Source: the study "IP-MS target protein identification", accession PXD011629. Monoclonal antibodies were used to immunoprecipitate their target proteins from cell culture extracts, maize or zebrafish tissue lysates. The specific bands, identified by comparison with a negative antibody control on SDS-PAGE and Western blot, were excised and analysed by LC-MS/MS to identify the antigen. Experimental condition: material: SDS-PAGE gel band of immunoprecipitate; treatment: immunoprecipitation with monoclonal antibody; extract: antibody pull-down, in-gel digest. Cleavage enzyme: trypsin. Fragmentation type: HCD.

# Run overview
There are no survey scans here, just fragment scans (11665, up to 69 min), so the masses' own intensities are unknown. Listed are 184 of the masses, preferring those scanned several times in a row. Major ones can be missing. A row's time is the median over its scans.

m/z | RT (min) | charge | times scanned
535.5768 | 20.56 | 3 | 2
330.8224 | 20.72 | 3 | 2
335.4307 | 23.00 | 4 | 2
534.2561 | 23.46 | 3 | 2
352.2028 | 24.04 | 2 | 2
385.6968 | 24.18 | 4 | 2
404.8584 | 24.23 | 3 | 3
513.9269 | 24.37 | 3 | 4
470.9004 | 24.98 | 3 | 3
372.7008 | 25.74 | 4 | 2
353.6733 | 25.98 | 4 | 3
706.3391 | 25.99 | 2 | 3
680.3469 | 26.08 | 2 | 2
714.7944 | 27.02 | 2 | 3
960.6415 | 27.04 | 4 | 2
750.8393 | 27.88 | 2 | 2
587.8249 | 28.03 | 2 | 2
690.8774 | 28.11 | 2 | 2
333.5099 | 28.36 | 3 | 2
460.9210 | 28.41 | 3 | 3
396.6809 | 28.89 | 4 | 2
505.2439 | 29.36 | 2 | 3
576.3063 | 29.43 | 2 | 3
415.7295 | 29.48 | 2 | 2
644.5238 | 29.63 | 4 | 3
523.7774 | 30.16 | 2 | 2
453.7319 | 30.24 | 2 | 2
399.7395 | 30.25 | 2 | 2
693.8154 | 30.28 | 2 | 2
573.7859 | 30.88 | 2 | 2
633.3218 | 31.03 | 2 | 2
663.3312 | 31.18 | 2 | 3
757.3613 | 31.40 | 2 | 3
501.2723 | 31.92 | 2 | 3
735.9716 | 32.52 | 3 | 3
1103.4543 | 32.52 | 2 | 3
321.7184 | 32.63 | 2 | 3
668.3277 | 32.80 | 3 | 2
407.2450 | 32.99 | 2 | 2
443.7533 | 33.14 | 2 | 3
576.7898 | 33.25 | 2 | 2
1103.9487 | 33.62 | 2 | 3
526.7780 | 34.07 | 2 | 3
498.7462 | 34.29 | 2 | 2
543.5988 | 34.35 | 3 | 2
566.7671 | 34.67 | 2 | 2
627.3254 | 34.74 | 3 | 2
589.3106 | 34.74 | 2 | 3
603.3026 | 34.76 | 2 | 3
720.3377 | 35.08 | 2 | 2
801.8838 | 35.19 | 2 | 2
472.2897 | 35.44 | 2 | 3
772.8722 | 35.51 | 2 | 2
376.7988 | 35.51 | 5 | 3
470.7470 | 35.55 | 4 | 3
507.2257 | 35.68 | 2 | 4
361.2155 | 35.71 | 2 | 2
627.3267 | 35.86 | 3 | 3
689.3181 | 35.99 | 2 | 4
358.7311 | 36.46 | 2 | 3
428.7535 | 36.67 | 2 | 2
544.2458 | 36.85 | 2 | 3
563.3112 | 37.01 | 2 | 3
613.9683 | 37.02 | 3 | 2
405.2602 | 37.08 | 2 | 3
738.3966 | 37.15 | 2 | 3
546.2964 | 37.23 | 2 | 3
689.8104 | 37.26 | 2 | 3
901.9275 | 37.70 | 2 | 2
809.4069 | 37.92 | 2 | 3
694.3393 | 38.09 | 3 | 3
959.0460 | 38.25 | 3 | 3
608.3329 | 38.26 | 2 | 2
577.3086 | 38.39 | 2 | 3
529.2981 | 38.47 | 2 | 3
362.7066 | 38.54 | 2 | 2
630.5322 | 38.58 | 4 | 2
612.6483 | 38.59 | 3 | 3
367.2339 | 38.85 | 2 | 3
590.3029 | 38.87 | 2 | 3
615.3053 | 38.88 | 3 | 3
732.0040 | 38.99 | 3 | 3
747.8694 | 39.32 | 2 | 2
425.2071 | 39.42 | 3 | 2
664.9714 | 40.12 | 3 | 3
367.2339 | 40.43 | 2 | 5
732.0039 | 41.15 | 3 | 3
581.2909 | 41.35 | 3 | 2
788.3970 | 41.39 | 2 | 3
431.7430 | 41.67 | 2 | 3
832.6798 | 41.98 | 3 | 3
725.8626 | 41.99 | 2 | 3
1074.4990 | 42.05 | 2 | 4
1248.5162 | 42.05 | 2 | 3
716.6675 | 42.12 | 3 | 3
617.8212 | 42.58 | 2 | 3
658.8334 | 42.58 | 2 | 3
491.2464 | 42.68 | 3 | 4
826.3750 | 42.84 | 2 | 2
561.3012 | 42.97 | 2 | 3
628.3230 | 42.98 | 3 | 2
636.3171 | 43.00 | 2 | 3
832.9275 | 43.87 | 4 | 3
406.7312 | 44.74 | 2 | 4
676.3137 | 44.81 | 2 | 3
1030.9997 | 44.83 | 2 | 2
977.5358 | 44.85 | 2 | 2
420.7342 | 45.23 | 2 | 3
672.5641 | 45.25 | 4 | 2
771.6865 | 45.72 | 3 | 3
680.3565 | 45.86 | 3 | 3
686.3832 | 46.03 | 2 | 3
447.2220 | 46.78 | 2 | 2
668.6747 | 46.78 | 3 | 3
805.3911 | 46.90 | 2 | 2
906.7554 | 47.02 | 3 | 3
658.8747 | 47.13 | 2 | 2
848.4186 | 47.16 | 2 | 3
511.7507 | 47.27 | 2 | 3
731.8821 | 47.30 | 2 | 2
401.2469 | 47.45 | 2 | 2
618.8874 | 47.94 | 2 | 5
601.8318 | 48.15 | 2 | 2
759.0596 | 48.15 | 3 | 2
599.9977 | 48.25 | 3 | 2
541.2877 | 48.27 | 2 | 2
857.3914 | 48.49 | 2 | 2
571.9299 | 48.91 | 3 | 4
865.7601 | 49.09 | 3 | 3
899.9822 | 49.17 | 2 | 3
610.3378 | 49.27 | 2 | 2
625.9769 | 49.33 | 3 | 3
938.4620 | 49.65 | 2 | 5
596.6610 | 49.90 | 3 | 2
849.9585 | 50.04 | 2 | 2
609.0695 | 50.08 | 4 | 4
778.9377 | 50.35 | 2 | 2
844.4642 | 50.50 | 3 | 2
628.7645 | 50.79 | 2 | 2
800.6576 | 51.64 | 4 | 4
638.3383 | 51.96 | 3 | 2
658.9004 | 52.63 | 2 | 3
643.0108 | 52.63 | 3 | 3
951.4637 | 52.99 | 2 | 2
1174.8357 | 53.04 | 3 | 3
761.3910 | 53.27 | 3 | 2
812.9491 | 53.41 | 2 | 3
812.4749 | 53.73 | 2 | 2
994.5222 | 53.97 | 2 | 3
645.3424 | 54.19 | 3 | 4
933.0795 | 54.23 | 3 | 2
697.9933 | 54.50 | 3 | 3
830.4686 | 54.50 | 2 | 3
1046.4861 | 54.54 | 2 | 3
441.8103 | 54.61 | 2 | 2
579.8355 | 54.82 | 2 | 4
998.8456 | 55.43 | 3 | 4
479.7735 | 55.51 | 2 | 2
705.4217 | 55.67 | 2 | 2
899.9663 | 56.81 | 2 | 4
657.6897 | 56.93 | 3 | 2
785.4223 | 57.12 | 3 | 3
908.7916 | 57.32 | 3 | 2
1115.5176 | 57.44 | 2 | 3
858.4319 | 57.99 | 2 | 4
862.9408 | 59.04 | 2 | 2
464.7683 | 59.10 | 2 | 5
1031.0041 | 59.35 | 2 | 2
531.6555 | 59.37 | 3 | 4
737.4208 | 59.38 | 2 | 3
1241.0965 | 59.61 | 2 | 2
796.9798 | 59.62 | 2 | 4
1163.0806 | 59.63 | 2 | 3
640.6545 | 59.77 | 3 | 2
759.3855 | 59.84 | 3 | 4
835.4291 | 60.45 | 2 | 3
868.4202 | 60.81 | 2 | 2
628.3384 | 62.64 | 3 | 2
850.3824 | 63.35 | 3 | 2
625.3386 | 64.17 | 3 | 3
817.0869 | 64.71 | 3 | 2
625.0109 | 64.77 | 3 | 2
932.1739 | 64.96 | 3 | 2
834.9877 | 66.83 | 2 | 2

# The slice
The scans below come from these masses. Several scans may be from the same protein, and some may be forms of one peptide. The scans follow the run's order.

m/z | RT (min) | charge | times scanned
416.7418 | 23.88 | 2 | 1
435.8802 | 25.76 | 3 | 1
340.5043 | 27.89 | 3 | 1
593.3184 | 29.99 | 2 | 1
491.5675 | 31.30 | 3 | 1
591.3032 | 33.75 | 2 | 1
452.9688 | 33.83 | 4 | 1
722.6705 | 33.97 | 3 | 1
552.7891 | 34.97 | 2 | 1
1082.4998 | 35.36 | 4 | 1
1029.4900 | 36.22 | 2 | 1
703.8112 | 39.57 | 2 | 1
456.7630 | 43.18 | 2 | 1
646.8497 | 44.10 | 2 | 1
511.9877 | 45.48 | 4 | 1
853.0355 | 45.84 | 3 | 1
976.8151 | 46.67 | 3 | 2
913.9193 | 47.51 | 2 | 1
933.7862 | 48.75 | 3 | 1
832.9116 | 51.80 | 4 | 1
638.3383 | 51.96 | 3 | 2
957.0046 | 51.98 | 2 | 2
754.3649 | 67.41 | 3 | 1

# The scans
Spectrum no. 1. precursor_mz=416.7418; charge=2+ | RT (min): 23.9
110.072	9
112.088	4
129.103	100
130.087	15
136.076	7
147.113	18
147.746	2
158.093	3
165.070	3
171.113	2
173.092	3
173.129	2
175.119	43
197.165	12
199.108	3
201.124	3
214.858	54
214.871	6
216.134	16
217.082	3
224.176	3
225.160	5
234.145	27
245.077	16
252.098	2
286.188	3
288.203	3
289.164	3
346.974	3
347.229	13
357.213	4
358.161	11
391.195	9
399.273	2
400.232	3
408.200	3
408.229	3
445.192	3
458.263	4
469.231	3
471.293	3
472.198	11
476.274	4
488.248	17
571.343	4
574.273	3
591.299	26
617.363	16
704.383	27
Peak labels:
129.103 → y1-H2O
704.383 → y6
234.145 → y2
591.299 → y5
147.113 → y1
216.134 → y2-H2O
130.087 → y1-NH3
347.229 → y3
358.161 → internal IDE
225.160 → b2-NH3
476.274 → y4
458.263 → y4-H2O
357.213 → b3
408.229 → precursor-NH3^2+
469.231 → b4-NH3
445.192 → internal DELS
224.176 → b2-H2O
574.273 → y5-NH3
First choice: KIDELSK (near certain)

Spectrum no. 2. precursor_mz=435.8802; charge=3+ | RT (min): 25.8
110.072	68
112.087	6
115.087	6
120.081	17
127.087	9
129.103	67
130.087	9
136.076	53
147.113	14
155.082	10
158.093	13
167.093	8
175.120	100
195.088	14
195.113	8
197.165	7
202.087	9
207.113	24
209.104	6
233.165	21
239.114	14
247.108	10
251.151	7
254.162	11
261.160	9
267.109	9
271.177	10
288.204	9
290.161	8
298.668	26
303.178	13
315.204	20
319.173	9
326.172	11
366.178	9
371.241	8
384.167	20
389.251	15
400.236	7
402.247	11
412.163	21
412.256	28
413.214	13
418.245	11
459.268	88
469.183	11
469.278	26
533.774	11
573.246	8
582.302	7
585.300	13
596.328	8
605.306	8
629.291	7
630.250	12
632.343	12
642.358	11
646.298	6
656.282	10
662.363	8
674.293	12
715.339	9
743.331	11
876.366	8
Peak labels:
129.103 → y1-H2O
136.076 → imm Y
412.256 → y4
469.278 → y5
315.204 → y3
384.167 → b3-NH3
147.113 → y1
632.343 → y6
674.293 → b6
254.162 → b2
656.282 → b6-H2O
130.087 → y1-NH3
573.246 → b5
876.366 → b8-H2O
646.298 → a6
112.087 → imm R-NH3
First choice: RPM[Oxidation]DGTYGPPAK (near certain)

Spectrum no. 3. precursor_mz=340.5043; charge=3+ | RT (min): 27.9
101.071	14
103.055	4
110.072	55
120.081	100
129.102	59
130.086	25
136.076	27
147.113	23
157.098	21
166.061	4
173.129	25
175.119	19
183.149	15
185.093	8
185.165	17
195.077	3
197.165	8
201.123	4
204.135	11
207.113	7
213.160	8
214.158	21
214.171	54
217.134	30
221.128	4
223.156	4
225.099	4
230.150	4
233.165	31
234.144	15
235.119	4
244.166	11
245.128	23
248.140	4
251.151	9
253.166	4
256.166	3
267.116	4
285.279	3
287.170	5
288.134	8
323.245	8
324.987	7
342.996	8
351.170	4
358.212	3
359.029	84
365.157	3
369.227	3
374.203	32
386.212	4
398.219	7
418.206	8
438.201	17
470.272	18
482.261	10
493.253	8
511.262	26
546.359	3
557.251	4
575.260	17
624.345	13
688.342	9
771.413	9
Peak labels:
120.081 → imm F
129.102 → y1-H2O
110.072 → imm H
374.203 → y4-CH4SO
511.262 → y5-CH4SO
130.086 → y1-NH3
147.113 → y1
157.098 → a2
575.260 → y5
438.201 → y4
624.345 → y6-CH4SO
688.342 → y6
771.413 → y7-CH4SO
418.206 → y7^2+
185.093 → b2
288.134 → y5^2+
398.219 → internal FLH
287.170 → y3-CH4SO
386.212 → y7-CH4SO^2+
557.251 → y5-H2O
230.150 → y2-CH4SO
351.170 → y3
358.212 → internal PFL
First choice: SPFLHSGM[Oxidation]K (near certain)

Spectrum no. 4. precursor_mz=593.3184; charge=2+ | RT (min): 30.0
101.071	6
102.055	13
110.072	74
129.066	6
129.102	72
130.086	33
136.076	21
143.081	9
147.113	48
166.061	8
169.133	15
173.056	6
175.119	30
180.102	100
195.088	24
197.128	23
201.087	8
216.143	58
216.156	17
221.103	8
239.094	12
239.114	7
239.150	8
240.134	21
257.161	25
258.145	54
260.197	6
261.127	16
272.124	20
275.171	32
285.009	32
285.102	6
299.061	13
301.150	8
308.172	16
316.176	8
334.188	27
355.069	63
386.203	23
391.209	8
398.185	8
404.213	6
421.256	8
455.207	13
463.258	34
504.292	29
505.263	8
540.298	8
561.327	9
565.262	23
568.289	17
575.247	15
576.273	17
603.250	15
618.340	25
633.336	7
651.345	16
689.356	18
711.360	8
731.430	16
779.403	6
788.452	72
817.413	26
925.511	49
Peak labels:
110.072 → imm H
788.452 → y7
129.102 → y1-H2O
258.145 → y2-NH3
925.511 → y8
147.113 → y1
463.258 → y8^2+
130.086 → y1-NH3
275.171 → y2
504.292 → b5-CH4SO
334.188 → b3-CH4SO
257.161 → y2-H2O
618.340 → y5
197.128 → b2-CH4SO
386.203 → y3-H2O
568.289 → b5
308.172 → internal HGI
261.127 → b2
731.430 → y6
102.055 → imm E
455.207 → b4
391.209 → b4-CH4SO
505.263 → y4
540.298 → a5
421.256 → internal HGIL
398.185 → b3
404.213 → y3
101.071 → imm Q
First choice: LM[Oxidation]HGILTEQK (near certain)

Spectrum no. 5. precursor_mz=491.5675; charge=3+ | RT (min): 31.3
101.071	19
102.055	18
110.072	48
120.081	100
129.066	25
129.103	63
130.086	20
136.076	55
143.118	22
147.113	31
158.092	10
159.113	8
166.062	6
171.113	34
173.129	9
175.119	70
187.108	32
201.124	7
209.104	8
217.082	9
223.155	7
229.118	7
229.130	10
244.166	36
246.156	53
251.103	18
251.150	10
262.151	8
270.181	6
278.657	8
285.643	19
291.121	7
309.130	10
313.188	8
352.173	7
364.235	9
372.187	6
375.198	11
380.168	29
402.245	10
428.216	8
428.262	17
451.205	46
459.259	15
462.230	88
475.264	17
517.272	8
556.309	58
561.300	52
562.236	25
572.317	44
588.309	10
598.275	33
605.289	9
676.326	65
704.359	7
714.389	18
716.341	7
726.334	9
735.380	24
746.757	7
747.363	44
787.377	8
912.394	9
Peak labels:
120.081 → imm F
462.230 → y4
175.119 → y1
676.326 → y6
246.156 → y2
561.300 → y5
110.072 → imm H
451.205 → b5
747.363 → y7
598.275 → b6
187.108 → internal VS
380.168 → b4
101.071 → imm Q
102.055 → imm E
375.198 → y3
309.130 → b3
229.130 → y2-NH3
158.092 → y1-NH3
217.082 → internal SE
912.394 → b9
726.334 → b7
209.104 → internal HA
159.113 → internal VS-CO
291.121 → b3-H2O
352.173 → a4
First choice: GNHAAFQADVSEAR (near certain)

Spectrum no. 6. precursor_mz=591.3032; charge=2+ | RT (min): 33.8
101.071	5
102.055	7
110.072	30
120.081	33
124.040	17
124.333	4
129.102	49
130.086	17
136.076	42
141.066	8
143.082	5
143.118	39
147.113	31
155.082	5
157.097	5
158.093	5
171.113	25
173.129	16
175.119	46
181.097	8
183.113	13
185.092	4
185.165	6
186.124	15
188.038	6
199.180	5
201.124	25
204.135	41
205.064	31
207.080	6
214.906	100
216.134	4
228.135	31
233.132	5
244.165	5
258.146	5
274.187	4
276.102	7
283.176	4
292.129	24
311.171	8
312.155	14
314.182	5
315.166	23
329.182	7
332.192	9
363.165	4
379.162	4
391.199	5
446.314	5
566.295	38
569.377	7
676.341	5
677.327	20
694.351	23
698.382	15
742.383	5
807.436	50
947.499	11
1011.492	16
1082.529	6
Peak labels:
807.436 → y7
129.102 → y1-H2O
204.135 → y2
143.118 → a2
566.295 → y5
120.081 → imm F
147.113 → y1
228.135 → b3
171.113 → b2
694.351 → y6
315.166 → y3-NH3
677.327 → y6-NH3
130.086 → y1-NH3
1011.492 → y9
186.124 → y2-H2O
947.499 → y9-CH4SO
332.192 → y3
311.171 → b4-CH4SO
329.182 → internal LQS
276.102 → internal AGM[Oxidation]
1082.529 → y10
676.341 → y6-H2O
314.182 → y3-H2O
101.071 → imm Q
363.165 → internal QSF
First choice: VAGM[Oxidation]LQSFQGK (near certain)

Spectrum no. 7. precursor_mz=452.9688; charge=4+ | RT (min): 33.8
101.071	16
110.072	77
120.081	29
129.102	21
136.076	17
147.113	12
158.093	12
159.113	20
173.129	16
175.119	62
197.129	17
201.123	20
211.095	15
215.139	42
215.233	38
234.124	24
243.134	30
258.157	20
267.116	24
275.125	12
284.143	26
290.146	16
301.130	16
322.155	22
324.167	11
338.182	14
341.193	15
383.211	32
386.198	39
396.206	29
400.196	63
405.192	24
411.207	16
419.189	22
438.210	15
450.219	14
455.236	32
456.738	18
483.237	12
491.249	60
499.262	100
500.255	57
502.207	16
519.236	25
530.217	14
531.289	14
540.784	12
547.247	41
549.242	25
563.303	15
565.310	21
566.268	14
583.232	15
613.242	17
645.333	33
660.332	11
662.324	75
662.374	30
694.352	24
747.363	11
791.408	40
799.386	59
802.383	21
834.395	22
Peak labels:
499.262 → b4
110.072 → imm H
662.324 → b5
400.196 → b6^2+
175.119 → y1
491.249 → b8-H2O^2+
799.386 → b6
500.255 → b8^2+
519.236 → y4-CH4SO
405.192 → y3-CH4SO
322.155 → y2
258.157 → y2-CH4SO
456.738 → b7^2+
136.076 → imm Y
101.071 → imm Q
583.232 → y4
338.182 → internal HIS
540.784 → b9-H2O^2+
158.093 → y1-NH3
First choice: NRLDYHISVQNM[Oxidation]M[Oxidation]R (near certain)

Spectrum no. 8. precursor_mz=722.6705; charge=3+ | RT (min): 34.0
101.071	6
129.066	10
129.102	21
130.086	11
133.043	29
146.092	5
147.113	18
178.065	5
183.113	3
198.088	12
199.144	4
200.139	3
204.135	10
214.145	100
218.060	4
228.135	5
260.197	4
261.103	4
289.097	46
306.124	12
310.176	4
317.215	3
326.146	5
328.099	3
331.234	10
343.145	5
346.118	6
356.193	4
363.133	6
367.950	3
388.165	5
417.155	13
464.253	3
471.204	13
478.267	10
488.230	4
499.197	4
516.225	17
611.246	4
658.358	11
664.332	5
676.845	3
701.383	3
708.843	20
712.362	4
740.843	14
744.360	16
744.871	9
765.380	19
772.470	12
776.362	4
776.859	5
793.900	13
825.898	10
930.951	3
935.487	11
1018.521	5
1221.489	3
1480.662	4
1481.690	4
Peak labels:
289.097 → b3
133.043 → imm C(cam)
129.102 → y1-H2O
708.843 → y13-CH4SO^2+
765.380 → b8-H2O
147.113 → y1
516.225 → b5
744.360 → y14-CH4SO^2+
740.843 → y13^2+
417.155 → b4
793.900 → y15-CH4SO^2+
772.470 → y7
130.086 → y1-NH3
129.066 → b2
825.898 → y15^2+
331.234 → y3
101.071 → a2
346.118 → internal GC[Carbamidomethyl]Q
388.165 → internal C[Carbamidomethyl]QV
776.859 → y14^2+ iso1
260.197 → y2
499.197 → b5-NH3
261.103 → a3
776.362 → y14^2+
488.230 → a5
930.951 → y17-NH3^2+
First choice: AGC[Carbamidomethyl]QVVAPSDM[Oxidation]M[Oxidation]DGRVEAIK (near certain)

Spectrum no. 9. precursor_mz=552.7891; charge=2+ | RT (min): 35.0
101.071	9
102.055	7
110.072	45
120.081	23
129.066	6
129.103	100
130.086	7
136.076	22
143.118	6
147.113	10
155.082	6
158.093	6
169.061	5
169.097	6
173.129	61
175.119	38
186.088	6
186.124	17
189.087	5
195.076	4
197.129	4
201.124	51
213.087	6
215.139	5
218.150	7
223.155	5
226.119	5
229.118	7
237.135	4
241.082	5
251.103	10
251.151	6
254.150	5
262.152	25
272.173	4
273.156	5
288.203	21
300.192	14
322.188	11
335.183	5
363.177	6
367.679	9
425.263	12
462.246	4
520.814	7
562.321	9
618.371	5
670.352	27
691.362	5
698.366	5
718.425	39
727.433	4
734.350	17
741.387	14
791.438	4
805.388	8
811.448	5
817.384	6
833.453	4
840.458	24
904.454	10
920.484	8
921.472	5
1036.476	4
Peak labels:
173.129 → a2
201.124 → b2
175.119 → y1
670.352 → y6-CH4SO
262.152 → y2
840.458 → y8-CH4SO
734.350 → y6
300.192 → b3
741.387 → y7-CH4SO
904.454 → y8
367.679 → y6^2+
805.388 → y7
158.093 → y1-NH3
First choice: TVVAPM[Oxidation]LDSR (near certain)

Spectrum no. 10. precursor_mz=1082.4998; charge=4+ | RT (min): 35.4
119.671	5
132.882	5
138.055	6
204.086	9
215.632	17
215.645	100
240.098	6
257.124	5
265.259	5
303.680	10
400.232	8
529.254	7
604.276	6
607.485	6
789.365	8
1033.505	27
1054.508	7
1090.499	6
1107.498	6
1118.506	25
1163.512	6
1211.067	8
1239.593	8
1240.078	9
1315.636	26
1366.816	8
Peak labels:
1033.505 → y9
1315.636 → y12
1118.506 → b10
1239.593 → y24^2+
1211.067 → y23^2+
789.365 → b6
400.232 → y3
529.254 → b4
1054.508 → b10-CH4SO
604.276 → internal PYSQQ
First choice: M[Oxidation]RPQPYGGTNPYSQQQGPPSGPQQGHGYPGQPYGSQTPQR (toss-up)

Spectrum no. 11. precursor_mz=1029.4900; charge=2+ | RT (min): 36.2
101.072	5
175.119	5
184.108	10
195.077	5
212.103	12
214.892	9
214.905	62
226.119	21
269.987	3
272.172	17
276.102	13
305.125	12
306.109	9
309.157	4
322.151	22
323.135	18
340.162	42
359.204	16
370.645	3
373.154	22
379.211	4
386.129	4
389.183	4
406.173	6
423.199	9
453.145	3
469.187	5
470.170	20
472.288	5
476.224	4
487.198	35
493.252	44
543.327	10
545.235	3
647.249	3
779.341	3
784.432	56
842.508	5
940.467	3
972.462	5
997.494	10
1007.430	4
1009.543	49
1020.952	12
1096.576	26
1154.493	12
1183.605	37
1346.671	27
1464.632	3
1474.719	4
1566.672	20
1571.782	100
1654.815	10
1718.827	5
Peak labels:
1571.782 → y15
784.432 → y8
1009.543 → y10
340.162 → b3
1183.605 → y12
487.198 → b4
1346.671 → y13
1096.576 → y11
373.154 → internal PQM[Oxidation]
322.151 → b3-H2O
226.119 → internal PQ
470.170 → b4-NH3
323.135 → b3-NH3
272.172 → y2
359.204 → y3
276.102 → internal QM[Oxidation]
212.103 → b2
1654.815 → y16-CH4SO
997.494 → precursor-CH4SO^2+
543.327 → y5
184.108 → a2
423.199 → b4-CH4SO
101.072 → imm Q
1718.827 → y16
972.462 → y18^2+
195.077 → b2-NH3
469.187 → b4-H2O
472.288 → y4
175.119 → y1
389.183 → internal PQY
1474.719 → y14
940.467 → y18-CH4SO^2+
First choice: NPQM[Oxidation]PQYSSPQPGSALSPR (near certain)

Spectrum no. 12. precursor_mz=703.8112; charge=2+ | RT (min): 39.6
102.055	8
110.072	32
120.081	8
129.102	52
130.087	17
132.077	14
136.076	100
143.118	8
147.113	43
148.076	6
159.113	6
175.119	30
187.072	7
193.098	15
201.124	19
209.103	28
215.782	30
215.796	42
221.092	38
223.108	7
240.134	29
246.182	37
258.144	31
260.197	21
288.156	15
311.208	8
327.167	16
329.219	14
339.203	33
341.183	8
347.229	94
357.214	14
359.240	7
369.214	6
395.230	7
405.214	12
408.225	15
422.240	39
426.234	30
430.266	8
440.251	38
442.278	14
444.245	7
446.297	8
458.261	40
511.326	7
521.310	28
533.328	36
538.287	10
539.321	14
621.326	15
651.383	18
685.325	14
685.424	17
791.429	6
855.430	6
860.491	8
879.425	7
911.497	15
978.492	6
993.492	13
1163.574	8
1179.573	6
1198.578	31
Peak labels:
136.076 → imm Y
129.102 → y1-H2O
147.113 → y1
221.092 → b2
258.144 → internal SGL
240.134 → internal SGL-H2O
260.197 → y2
130.087 → y1-NH3
621.326 → y5-CH4SO
193.098 → a2
357.214 → y3-H2O
685.325 → y5
993.492 → y9-CH4SO
538.287 → y4
102.055 → imm E
791.429 → y7-CH4SO
855.430 → y7
First choice: YGEDSGLM[Oxidation]YDLK (near certain)

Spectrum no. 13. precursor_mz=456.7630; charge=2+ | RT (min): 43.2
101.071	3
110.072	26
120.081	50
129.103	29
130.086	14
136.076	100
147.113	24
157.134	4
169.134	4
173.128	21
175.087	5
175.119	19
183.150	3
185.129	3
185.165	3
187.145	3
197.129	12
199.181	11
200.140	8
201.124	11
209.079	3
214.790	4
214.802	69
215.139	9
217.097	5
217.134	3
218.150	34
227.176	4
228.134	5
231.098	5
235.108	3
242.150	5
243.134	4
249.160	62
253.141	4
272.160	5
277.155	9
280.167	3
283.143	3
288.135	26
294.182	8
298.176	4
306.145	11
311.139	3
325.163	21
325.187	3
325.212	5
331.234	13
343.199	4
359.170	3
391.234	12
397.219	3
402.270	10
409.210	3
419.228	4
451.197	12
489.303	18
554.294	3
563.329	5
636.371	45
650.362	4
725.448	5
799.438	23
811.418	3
Peak labels:
136.076 → imm Y
249.160 → a2
120.081 → imm F
636.371 → y6
218.150 → y2
129.103 → y1-H2O
288.135 → internal FSA-H2O
147.113 → y1
799.438 → y7
489.303 → y5
130.086 → y1-NH3
331.234 → y3
201.124 → y2-NH3
306.145 → internal FSA
402.270 → y4
277.155 → b2
200.140 → y2-H2O
217.097 → internal FS-H2O
272.160 → internal SAI
419.228 → internal FSAI
343.199 → internal SAIA
157.134 → internal AI-CO
235.108 → internal FS
283.143 → internal YF-CO
311.139 → internal YF
185.129 → internal AI
First choice: IYFSAIAK (near certain)

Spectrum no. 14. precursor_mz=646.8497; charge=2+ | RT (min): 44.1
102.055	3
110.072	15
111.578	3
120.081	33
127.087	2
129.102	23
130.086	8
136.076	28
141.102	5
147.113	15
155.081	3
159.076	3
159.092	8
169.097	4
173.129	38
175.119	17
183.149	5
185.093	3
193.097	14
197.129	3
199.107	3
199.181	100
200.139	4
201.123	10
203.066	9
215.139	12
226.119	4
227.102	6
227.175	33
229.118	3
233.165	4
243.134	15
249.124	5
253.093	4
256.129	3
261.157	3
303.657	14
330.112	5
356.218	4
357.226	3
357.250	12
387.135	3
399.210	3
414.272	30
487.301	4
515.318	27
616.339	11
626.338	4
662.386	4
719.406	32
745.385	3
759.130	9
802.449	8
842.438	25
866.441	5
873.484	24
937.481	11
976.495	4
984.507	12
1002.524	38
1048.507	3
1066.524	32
Peak labels:
199.181 → a2
1002.524 → y10-CH4SO
120.081 → imm F
227.175 → b2
719.406 → y7
1066.524 → y10
414.272 → y4
515.318 → y5
873.484 → y9-CH4SO
129.102 → y1-H2O
147.113 → y1
243.134 → internal IE
215.139 → internal IE-CO
357.250 → y3
937.481 → y9
802.449 → y8-CH4SO
130.086 → y1-NH3
866.441 → y8
249.124 → internal FT
356.218 → b3
662.386 → y6
102.055 → imm E
1048.507 → y10-H2O
159.076 → internal TG
155.081 → internal GP
256.129 → internal TGP
127.087 → internal GP-CO
First choice: IIEAM[Oxidation]GFTGPLK (near certain)
Apparently also in the isolation window: NPSTSLGPTLEPEEVVNR [z=3] - y1 175.119, y4 487.301, y5 616.339, y6 745.385, y7 842.438

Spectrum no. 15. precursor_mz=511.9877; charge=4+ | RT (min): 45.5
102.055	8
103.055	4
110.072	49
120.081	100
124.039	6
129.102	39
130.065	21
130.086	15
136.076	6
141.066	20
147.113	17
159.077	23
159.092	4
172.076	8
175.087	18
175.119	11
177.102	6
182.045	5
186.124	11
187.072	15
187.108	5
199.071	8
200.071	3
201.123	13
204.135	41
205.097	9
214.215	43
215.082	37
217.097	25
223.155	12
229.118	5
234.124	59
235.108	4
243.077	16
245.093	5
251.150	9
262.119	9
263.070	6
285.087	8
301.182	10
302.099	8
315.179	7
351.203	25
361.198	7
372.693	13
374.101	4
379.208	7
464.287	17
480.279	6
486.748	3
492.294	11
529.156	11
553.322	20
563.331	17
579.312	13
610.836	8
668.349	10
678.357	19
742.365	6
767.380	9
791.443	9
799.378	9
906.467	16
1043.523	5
Peak labels:
120.081 → imm F
234.124 → a2
204.135 → y2
129.102 → y1-H2O
351.203 → y3
553.322 → y9^2+
147.113 → y1
464.287 → y4
130.086 → y1-NH3
579.312 → y5
186.124 → y2-H2O
668.349 → y11^2+
262.119 → b2
799.378 → y13^2+
767.380 → y13-CH4SO^2+
302.099 → internal GED
610.836 → y10^2+
102.055 → imm E
245.093 → b2-NH3
187.108 → y2-NH3
First choice: NFGEDM[Oxidation]DDERLKDLFGK (near certain)

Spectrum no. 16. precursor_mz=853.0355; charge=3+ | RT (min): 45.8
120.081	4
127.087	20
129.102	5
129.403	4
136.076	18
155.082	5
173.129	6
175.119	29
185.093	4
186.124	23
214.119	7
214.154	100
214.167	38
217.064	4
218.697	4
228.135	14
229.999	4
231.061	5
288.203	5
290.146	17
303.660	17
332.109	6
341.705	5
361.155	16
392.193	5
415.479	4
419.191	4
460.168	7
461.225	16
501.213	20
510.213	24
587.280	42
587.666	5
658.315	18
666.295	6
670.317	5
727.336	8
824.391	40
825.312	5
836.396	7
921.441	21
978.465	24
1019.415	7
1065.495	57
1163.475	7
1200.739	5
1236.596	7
Peak labels:
1065.495 → y11-H3PO4
587.280 → y5
824.391 → y8-H3PO4
175.119 → y1
978.465 → y10-H3PO4
510.213 → y9^2+
186.124 → a2
921.441 → y9-H3PO4
501.213 → b5-H2O
127.087 → internal GP-CO
658.315 → y6
290.146 → y2
361.155 → b3
461.225 → y9-H3PO4^2+
228.135 → internal QV
727.336 → y7-H3PO4
1019.415 → y9
836.396 → b8
214.119 → b2
1163.475 → y11
460.168 → internal TDDQ
332.109 → internal TDD
666.295 → b6
231.061 → internal DD
825.312 → y7
155.082 → internal GP
419.191 → y3
120.081 → imm F
First choice: NVM[Oxidation]SAFGLTDDQVSGPPS[Phospho]APAEDR (near certain)

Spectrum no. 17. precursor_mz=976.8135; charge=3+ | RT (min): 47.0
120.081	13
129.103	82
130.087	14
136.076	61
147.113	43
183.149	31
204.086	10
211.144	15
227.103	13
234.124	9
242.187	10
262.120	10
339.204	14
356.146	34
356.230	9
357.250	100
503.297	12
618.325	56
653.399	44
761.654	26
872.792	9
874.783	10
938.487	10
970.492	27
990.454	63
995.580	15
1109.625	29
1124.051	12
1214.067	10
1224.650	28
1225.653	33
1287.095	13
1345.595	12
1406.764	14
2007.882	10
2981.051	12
Peak labels:
357.250 → y3
129.103 → y1-H2O
990.454 → b9
618.325 → b5
653.399 → y6
147.113 → y1
356.146 → internal EPE
1225.653 → y10 iso1
183.149 → internal PL-CO
1109.625 → y9
1224.650 → y10
995.580 → y8
211.144 → internal PL
1406.764 → y12-CH4SO
339.204 → b3-NH3
130.087 → y1-NH3
120.081 → imm F
227.103 → internal EP
1287.095 → y22^2+
503.297 → b4
1345.595 → b12
262.120 → internal NF
242.187 → b2
234.124 → internal NF-CO
356.230 → b3
First choice: KLNFN[Deamidated]GEGEPEELM[Oxidation]VDNWRPAQPLK (very likely)

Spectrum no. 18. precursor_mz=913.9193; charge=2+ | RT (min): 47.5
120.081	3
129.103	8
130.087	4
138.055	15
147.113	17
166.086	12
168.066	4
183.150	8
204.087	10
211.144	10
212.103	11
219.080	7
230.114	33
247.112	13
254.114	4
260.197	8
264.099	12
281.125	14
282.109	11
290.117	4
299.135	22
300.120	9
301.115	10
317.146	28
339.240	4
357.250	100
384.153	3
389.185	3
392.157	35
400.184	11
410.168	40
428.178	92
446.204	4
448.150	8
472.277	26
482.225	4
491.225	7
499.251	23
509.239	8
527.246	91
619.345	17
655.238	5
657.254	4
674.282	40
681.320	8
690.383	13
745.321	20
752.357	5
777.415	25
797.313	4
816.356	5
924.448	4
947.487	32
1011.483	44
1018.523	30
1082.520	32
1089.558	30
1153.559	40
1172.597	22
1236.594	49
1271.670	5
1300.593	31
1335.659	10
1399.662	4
Peak labels:
357.250 → y3
428.178 → b4
527.246 → b5
1236.594 → y12-CH4SO
1011.483 → y9
1153.559 → y11
674.282 → b6
410.168 → b4-H2O
230.114 → internal TQ
1082.520 → y10
947.487 → y9-CH4SO
1300.593 → y12
1089.558 → y11-CH4SO
1018.523 → y10-CH4SO
317.146 → internal STQ
472.277 → y4
777.415 → y7
499.251 → a5
299.135 → internal STQ-H2O
745.321 → b7
147.113 → y1
619.345 → y5
690.383 → y6
247.112 → internal VM[Oxidation]
400.184 → a4
212.103 → internal TQ-H2O
282.109 → b3-H2O
211.144 → internal PL
1335.659 → y13-CH4SO
300.120 → b3
183.150 → internal PL-CO
509.239 → b5-H2O
681.320 → b7-CH4SO
260.197 → y2
129.103 → y1-H2O
219.080 → internal M[Oxidation]A
752.357 → b8-CH4SO
816.356 → b8
446.204 → internal QVM[Oxidation]A
339.240 → y3-H2O
924.448 → y8
657.254 → b6-NH3
290.117 → internal M[Oxidation]AA
130.087 → y1-NH3
1399.662 → y13
389.185 → internal VM[Oxidation]AA
120.081 → imm F
First choice: [Gln->pyro-Glu]-QSTQVM[Oxidation]AASM[Oxidation]SAFDPLK (near certain)

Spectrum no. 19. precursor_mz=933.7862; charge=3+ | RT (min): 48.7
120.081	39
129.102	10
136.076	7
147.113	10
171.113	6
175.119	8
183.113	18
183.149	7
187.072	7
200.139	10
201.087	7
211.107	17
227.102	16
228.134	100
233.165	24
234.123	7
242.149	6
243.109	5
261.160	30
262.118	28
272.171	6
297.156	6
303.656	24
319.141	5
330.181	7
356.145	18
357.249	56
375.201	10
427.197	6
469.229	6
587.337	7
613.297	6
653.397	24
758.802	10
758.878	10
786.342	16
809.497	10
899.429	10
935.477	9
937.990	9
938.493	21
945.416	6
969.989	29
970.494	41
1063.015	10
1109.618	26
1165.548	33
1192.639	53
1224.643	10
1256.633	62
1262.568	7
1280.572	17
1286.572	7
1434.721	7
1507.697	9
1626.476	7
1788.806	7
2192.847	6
Compared with scan 17, this peptide measures about 129.08 Da lighter. Recurring here: scan 17's y1, y3, y6, y9 and y10.
Peak labels:
228.134 → b2
357.249 → y3
970.494 → y16^2+ iso1
120.081 → imm F
969.989 → y16^2+
1109.618 → y9
653.397 → y6
356.145 → internal EPE
211.107 → b2-NH3
147.113 → y1
809.497 → y7
1224.643 → y10
129.102 → y1-H2O
1063.015 → y18^2+
375.201 → b3
200.139 → a2
937.990 → y16-CH4SO^2+
469.229 → internal PEEL
297.156 → internal PAQ
319.141 → internal FNG
First choice: LNFNGEGEPEELM[Oxidation]VDNWRPAQPLK (very likely)

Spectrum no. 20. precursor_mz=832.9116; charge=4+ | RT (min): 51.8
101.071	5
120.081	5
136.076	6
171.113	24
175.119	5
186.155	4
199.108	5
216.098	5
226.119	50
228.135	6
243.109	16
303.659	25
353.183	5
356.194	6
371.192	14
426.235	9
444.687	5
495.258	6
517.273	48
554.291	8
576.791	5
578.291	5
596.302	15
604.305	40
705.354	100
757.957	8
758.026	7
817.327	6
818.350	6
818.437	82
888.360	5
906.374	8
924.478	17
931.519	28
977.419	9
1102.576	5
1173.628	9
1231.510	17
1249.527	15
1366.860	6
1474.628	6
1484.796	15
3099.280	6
Peak labels:
705.354 → y7
818.437 → y8
226.119 → internal PQ
517.273 → y5
604.305 → y6
931.519 → y9
171.113 → internal TP-CO
1231.510 → b16-H2O
243.109 → internal NQ
1484.796 → y14
596.302 → internal PQPTAT
1249.527 → b16
371.192 → internal PTAT
426.235 → internal PTLN
977.419 → b12
1173.628 → y11
906.374 → b11
554.291 → internal PTLNQ
495.258 → internal PQPTA
817.327 → b10-H2O
1474.628 → b18
356.194 → internal LNQ
228.135 → internal LN
120.081 → imm F
101.071 → imm Q
199.108 → internal TP
216.098 → internal GGT
353.183 → y7^2+
888.360 → b11-H2O
175.119 → y1
First choice: FGAM[Oxidation]GGGGPSAAGGGTPQPTATPTLNQLLTSPSSAR (very likely)

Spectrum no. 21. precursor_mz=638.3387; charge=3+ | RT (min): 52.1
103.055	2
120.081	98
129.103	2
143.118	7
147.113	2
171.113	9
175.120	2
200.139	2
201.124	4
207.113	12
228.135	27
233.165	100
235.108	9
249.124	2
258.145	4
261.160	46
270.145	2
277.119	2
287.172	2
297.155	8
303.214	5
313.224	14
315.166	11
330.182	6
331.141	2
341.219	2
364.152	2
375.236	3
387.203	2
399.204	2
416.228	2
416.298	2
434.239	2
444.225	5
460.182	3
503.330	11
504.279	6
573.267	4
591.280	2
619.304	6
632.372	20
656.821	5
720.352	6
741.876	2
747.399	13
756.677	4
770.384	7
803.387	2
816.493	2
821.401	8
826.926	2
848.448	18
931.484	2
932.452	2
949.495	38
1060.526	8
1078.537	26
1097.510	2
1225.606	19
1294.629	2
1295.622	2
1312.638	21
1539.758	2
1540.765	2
Peak labels:
120.081 → imm F
228.135 → internal IGG
315.166 → internal GGLS
821.401 → y7
619.304 → y5
720.352 → y6
504.279 → y4
258.145 → internal GLS
375.236 → y3
1097.510 → y9
803.387 → y7-H2O
175.120 → y1
364.152 → internal SFE
341.219 → internal IGGL
816.493 → b8
First choice: KLFIGGLSFETTDESLR (very likely)

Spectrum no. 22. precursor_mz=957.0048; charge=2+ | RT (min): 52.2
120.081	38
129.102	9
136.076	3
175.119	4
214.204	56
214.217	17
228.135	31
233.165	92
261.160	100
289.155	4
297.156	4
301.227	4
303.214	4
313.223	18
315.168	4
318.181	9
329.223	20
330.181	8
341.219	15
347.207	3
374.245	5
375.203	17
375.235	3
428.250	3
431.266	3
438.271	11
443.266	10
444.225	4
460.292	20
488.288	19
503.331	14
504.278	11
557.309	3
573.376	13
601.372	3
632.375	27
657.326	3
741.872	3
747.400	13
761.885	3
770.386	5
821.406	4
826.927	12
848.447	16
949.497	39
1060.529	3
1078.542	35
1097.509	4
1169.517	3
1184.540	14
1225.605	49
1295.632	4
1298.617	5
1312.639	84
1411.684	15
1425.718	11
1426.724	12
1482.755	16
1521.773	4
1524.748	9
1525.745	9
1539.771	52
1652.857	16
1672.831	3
The same neutral mass as scan 21, in a different charge state and at about the same time. Shared peaks include that scan's y1, y3, y4, y7 and y9.
Peak labels:
120.081 → imm F
1411.684 → y13
1184.540 → y10
504.278 → y4
1525.745 → y14 iso1
1524.748 → y14
821.406 → y7
1097.509 → y9
175.119 → y1
1521.773 → b14-NH3
375.235 → y3
First choice: KLFIGGLSFETTDESLR (very likely)

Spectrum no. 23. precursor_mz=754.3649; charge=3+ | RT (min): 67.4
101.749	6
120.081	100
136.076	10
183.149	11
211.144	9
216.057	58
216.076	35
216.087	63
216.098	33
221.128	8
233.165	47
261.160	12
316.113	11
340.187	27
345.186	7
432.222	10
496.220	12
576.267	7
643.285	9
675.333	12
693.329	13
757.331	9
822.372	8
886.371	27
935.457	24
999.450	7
Peak labels:
120.081 → imm F
233.165 → a2
340.187 → internal PLE
886.371 → y7
935.457 → y8-CH4SO
693.329 → y6-CH4SO
675.333 → b6
261.160 → b2
496.220 → y4
316.113 → internal EGE
183.149 → internal PL-CO
432.222 → y4-CH4SO
643.285 → y5
211.144 → internal PL
757.331 → y6
822.372 → y7-CH4SO
999.450 → y8
576.267 → b5
345.186 → y3-CH4SO
First choice: FLEGEVPLETFLENFSSM[Oxidation]R (very likely)

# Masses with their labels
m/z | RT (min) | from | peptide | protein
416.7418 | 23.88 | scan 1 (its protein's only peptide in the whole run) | KIDELSK | rai14 (rests on one peptide)
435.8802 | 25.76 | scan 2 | RPM[Oxidation]DGTYGPPAK | ARID1A
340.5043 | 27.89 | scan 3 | SPFLHSGM[Oxidation]K | ARID1A
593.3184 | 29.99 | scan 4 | LM[Oxidation]HGILTEQK | HSD17B11
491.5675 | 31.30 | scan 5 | GNHAAFQADVSEAR | HSD17B8
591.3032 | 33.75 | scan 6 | VAGM[Oxidation]LQSFQGK | NDUFS1
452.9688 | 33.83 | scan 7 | NRLDYHISVQNM[Oxidation]M[Oxidation]R | ATP5PB
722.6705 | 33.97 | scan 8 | AGC[Carbamidomethyl]QVVAPSDM[Oxidation]M[Oxidation]DGRVEAIK | ALAD
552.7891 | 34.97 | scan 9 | TVVAPM[Oxidation]LDSR | COLGALT1
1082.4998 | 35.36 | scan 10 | M[Oxidation]RPQPYGGTNPYSQQQGPPSGPQQGHGYPGQPYGSQTPQR (uncertain) | ARID1A, if the peptide is right
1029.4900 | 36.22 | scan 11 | NPQM[Oxidation]PQYSSPQPGSALSPR | ARID1A
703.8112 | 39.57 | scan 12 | YGEDSGLM[Oxidation]YDLK | HARS2
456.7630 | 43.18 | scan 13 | IYFSAIAK | WASHC5
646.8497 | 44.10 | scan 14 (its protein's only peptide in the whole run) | IIEAM[Oxidation]GFTGPLK | UQCC1 (rests on one peptide)
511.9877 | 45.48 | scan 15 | NFGEDM[Oxidation]DDERLKDLFGK | PABPC1 (or a close relative)
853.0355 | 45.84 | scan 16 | NVM[Oxidation]SAFGLTDDQVSGPPS[Phospho]APAEDR | TFG
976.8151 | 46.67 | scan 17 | KLNFN[Deamidated]GEGEPEELM[Oxidation]VDNWRPAQPLK | CA2
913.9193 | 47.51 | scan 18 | [Gln->pyro-Glu]-QSTQVM[Oxidation]AASM[Oxidation]SAFDPLK | TFG
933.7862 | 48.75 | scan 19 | LNFNGEGEPEELM[Oxidation]VDNWRPAQPLK | CA2
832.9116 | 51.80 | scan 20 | FGAM[Oxidation]GGGGPSAAGGGTPQPTATPTLNQLLTSPSSAR | ARID1A
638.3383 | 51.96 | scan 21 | KLFIGGLSFETTDESLR | HNRNPA1 (or a close relative)
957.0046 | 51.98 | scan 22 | KLFIGGLSFETTDESLR | HNRNPA1 (or a close relative)
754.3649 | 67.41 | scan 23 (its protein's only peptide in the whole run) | FLEGEVPLETFLENFSSM[Oxidation]R | VPS37C (rests on one peptide)

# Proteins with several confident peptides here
- Scans 2, 3, 11 and 20: 4 peptides of AT-rich interactive domain-containing protein 1A (ARID1A, O14497, Homo sapiens). These scans cover residues 271-306, 756-774, 1371-1382 and 1604-1612 of its 2285 residues. Scan 10 may belong here too.
- Scans 16 and 18: 2 peptides of Protein TFG (TFG, Q92734, Homo sapiens). These scans cover residues 156-172 and 180-203 of its 400 residues.
- Scans 17 and 19: 2 peptides of Carbonic anhydrase 2 (CA2, P00918, Homo sapiens). These scans cover residues 227-251 of its 260 residues.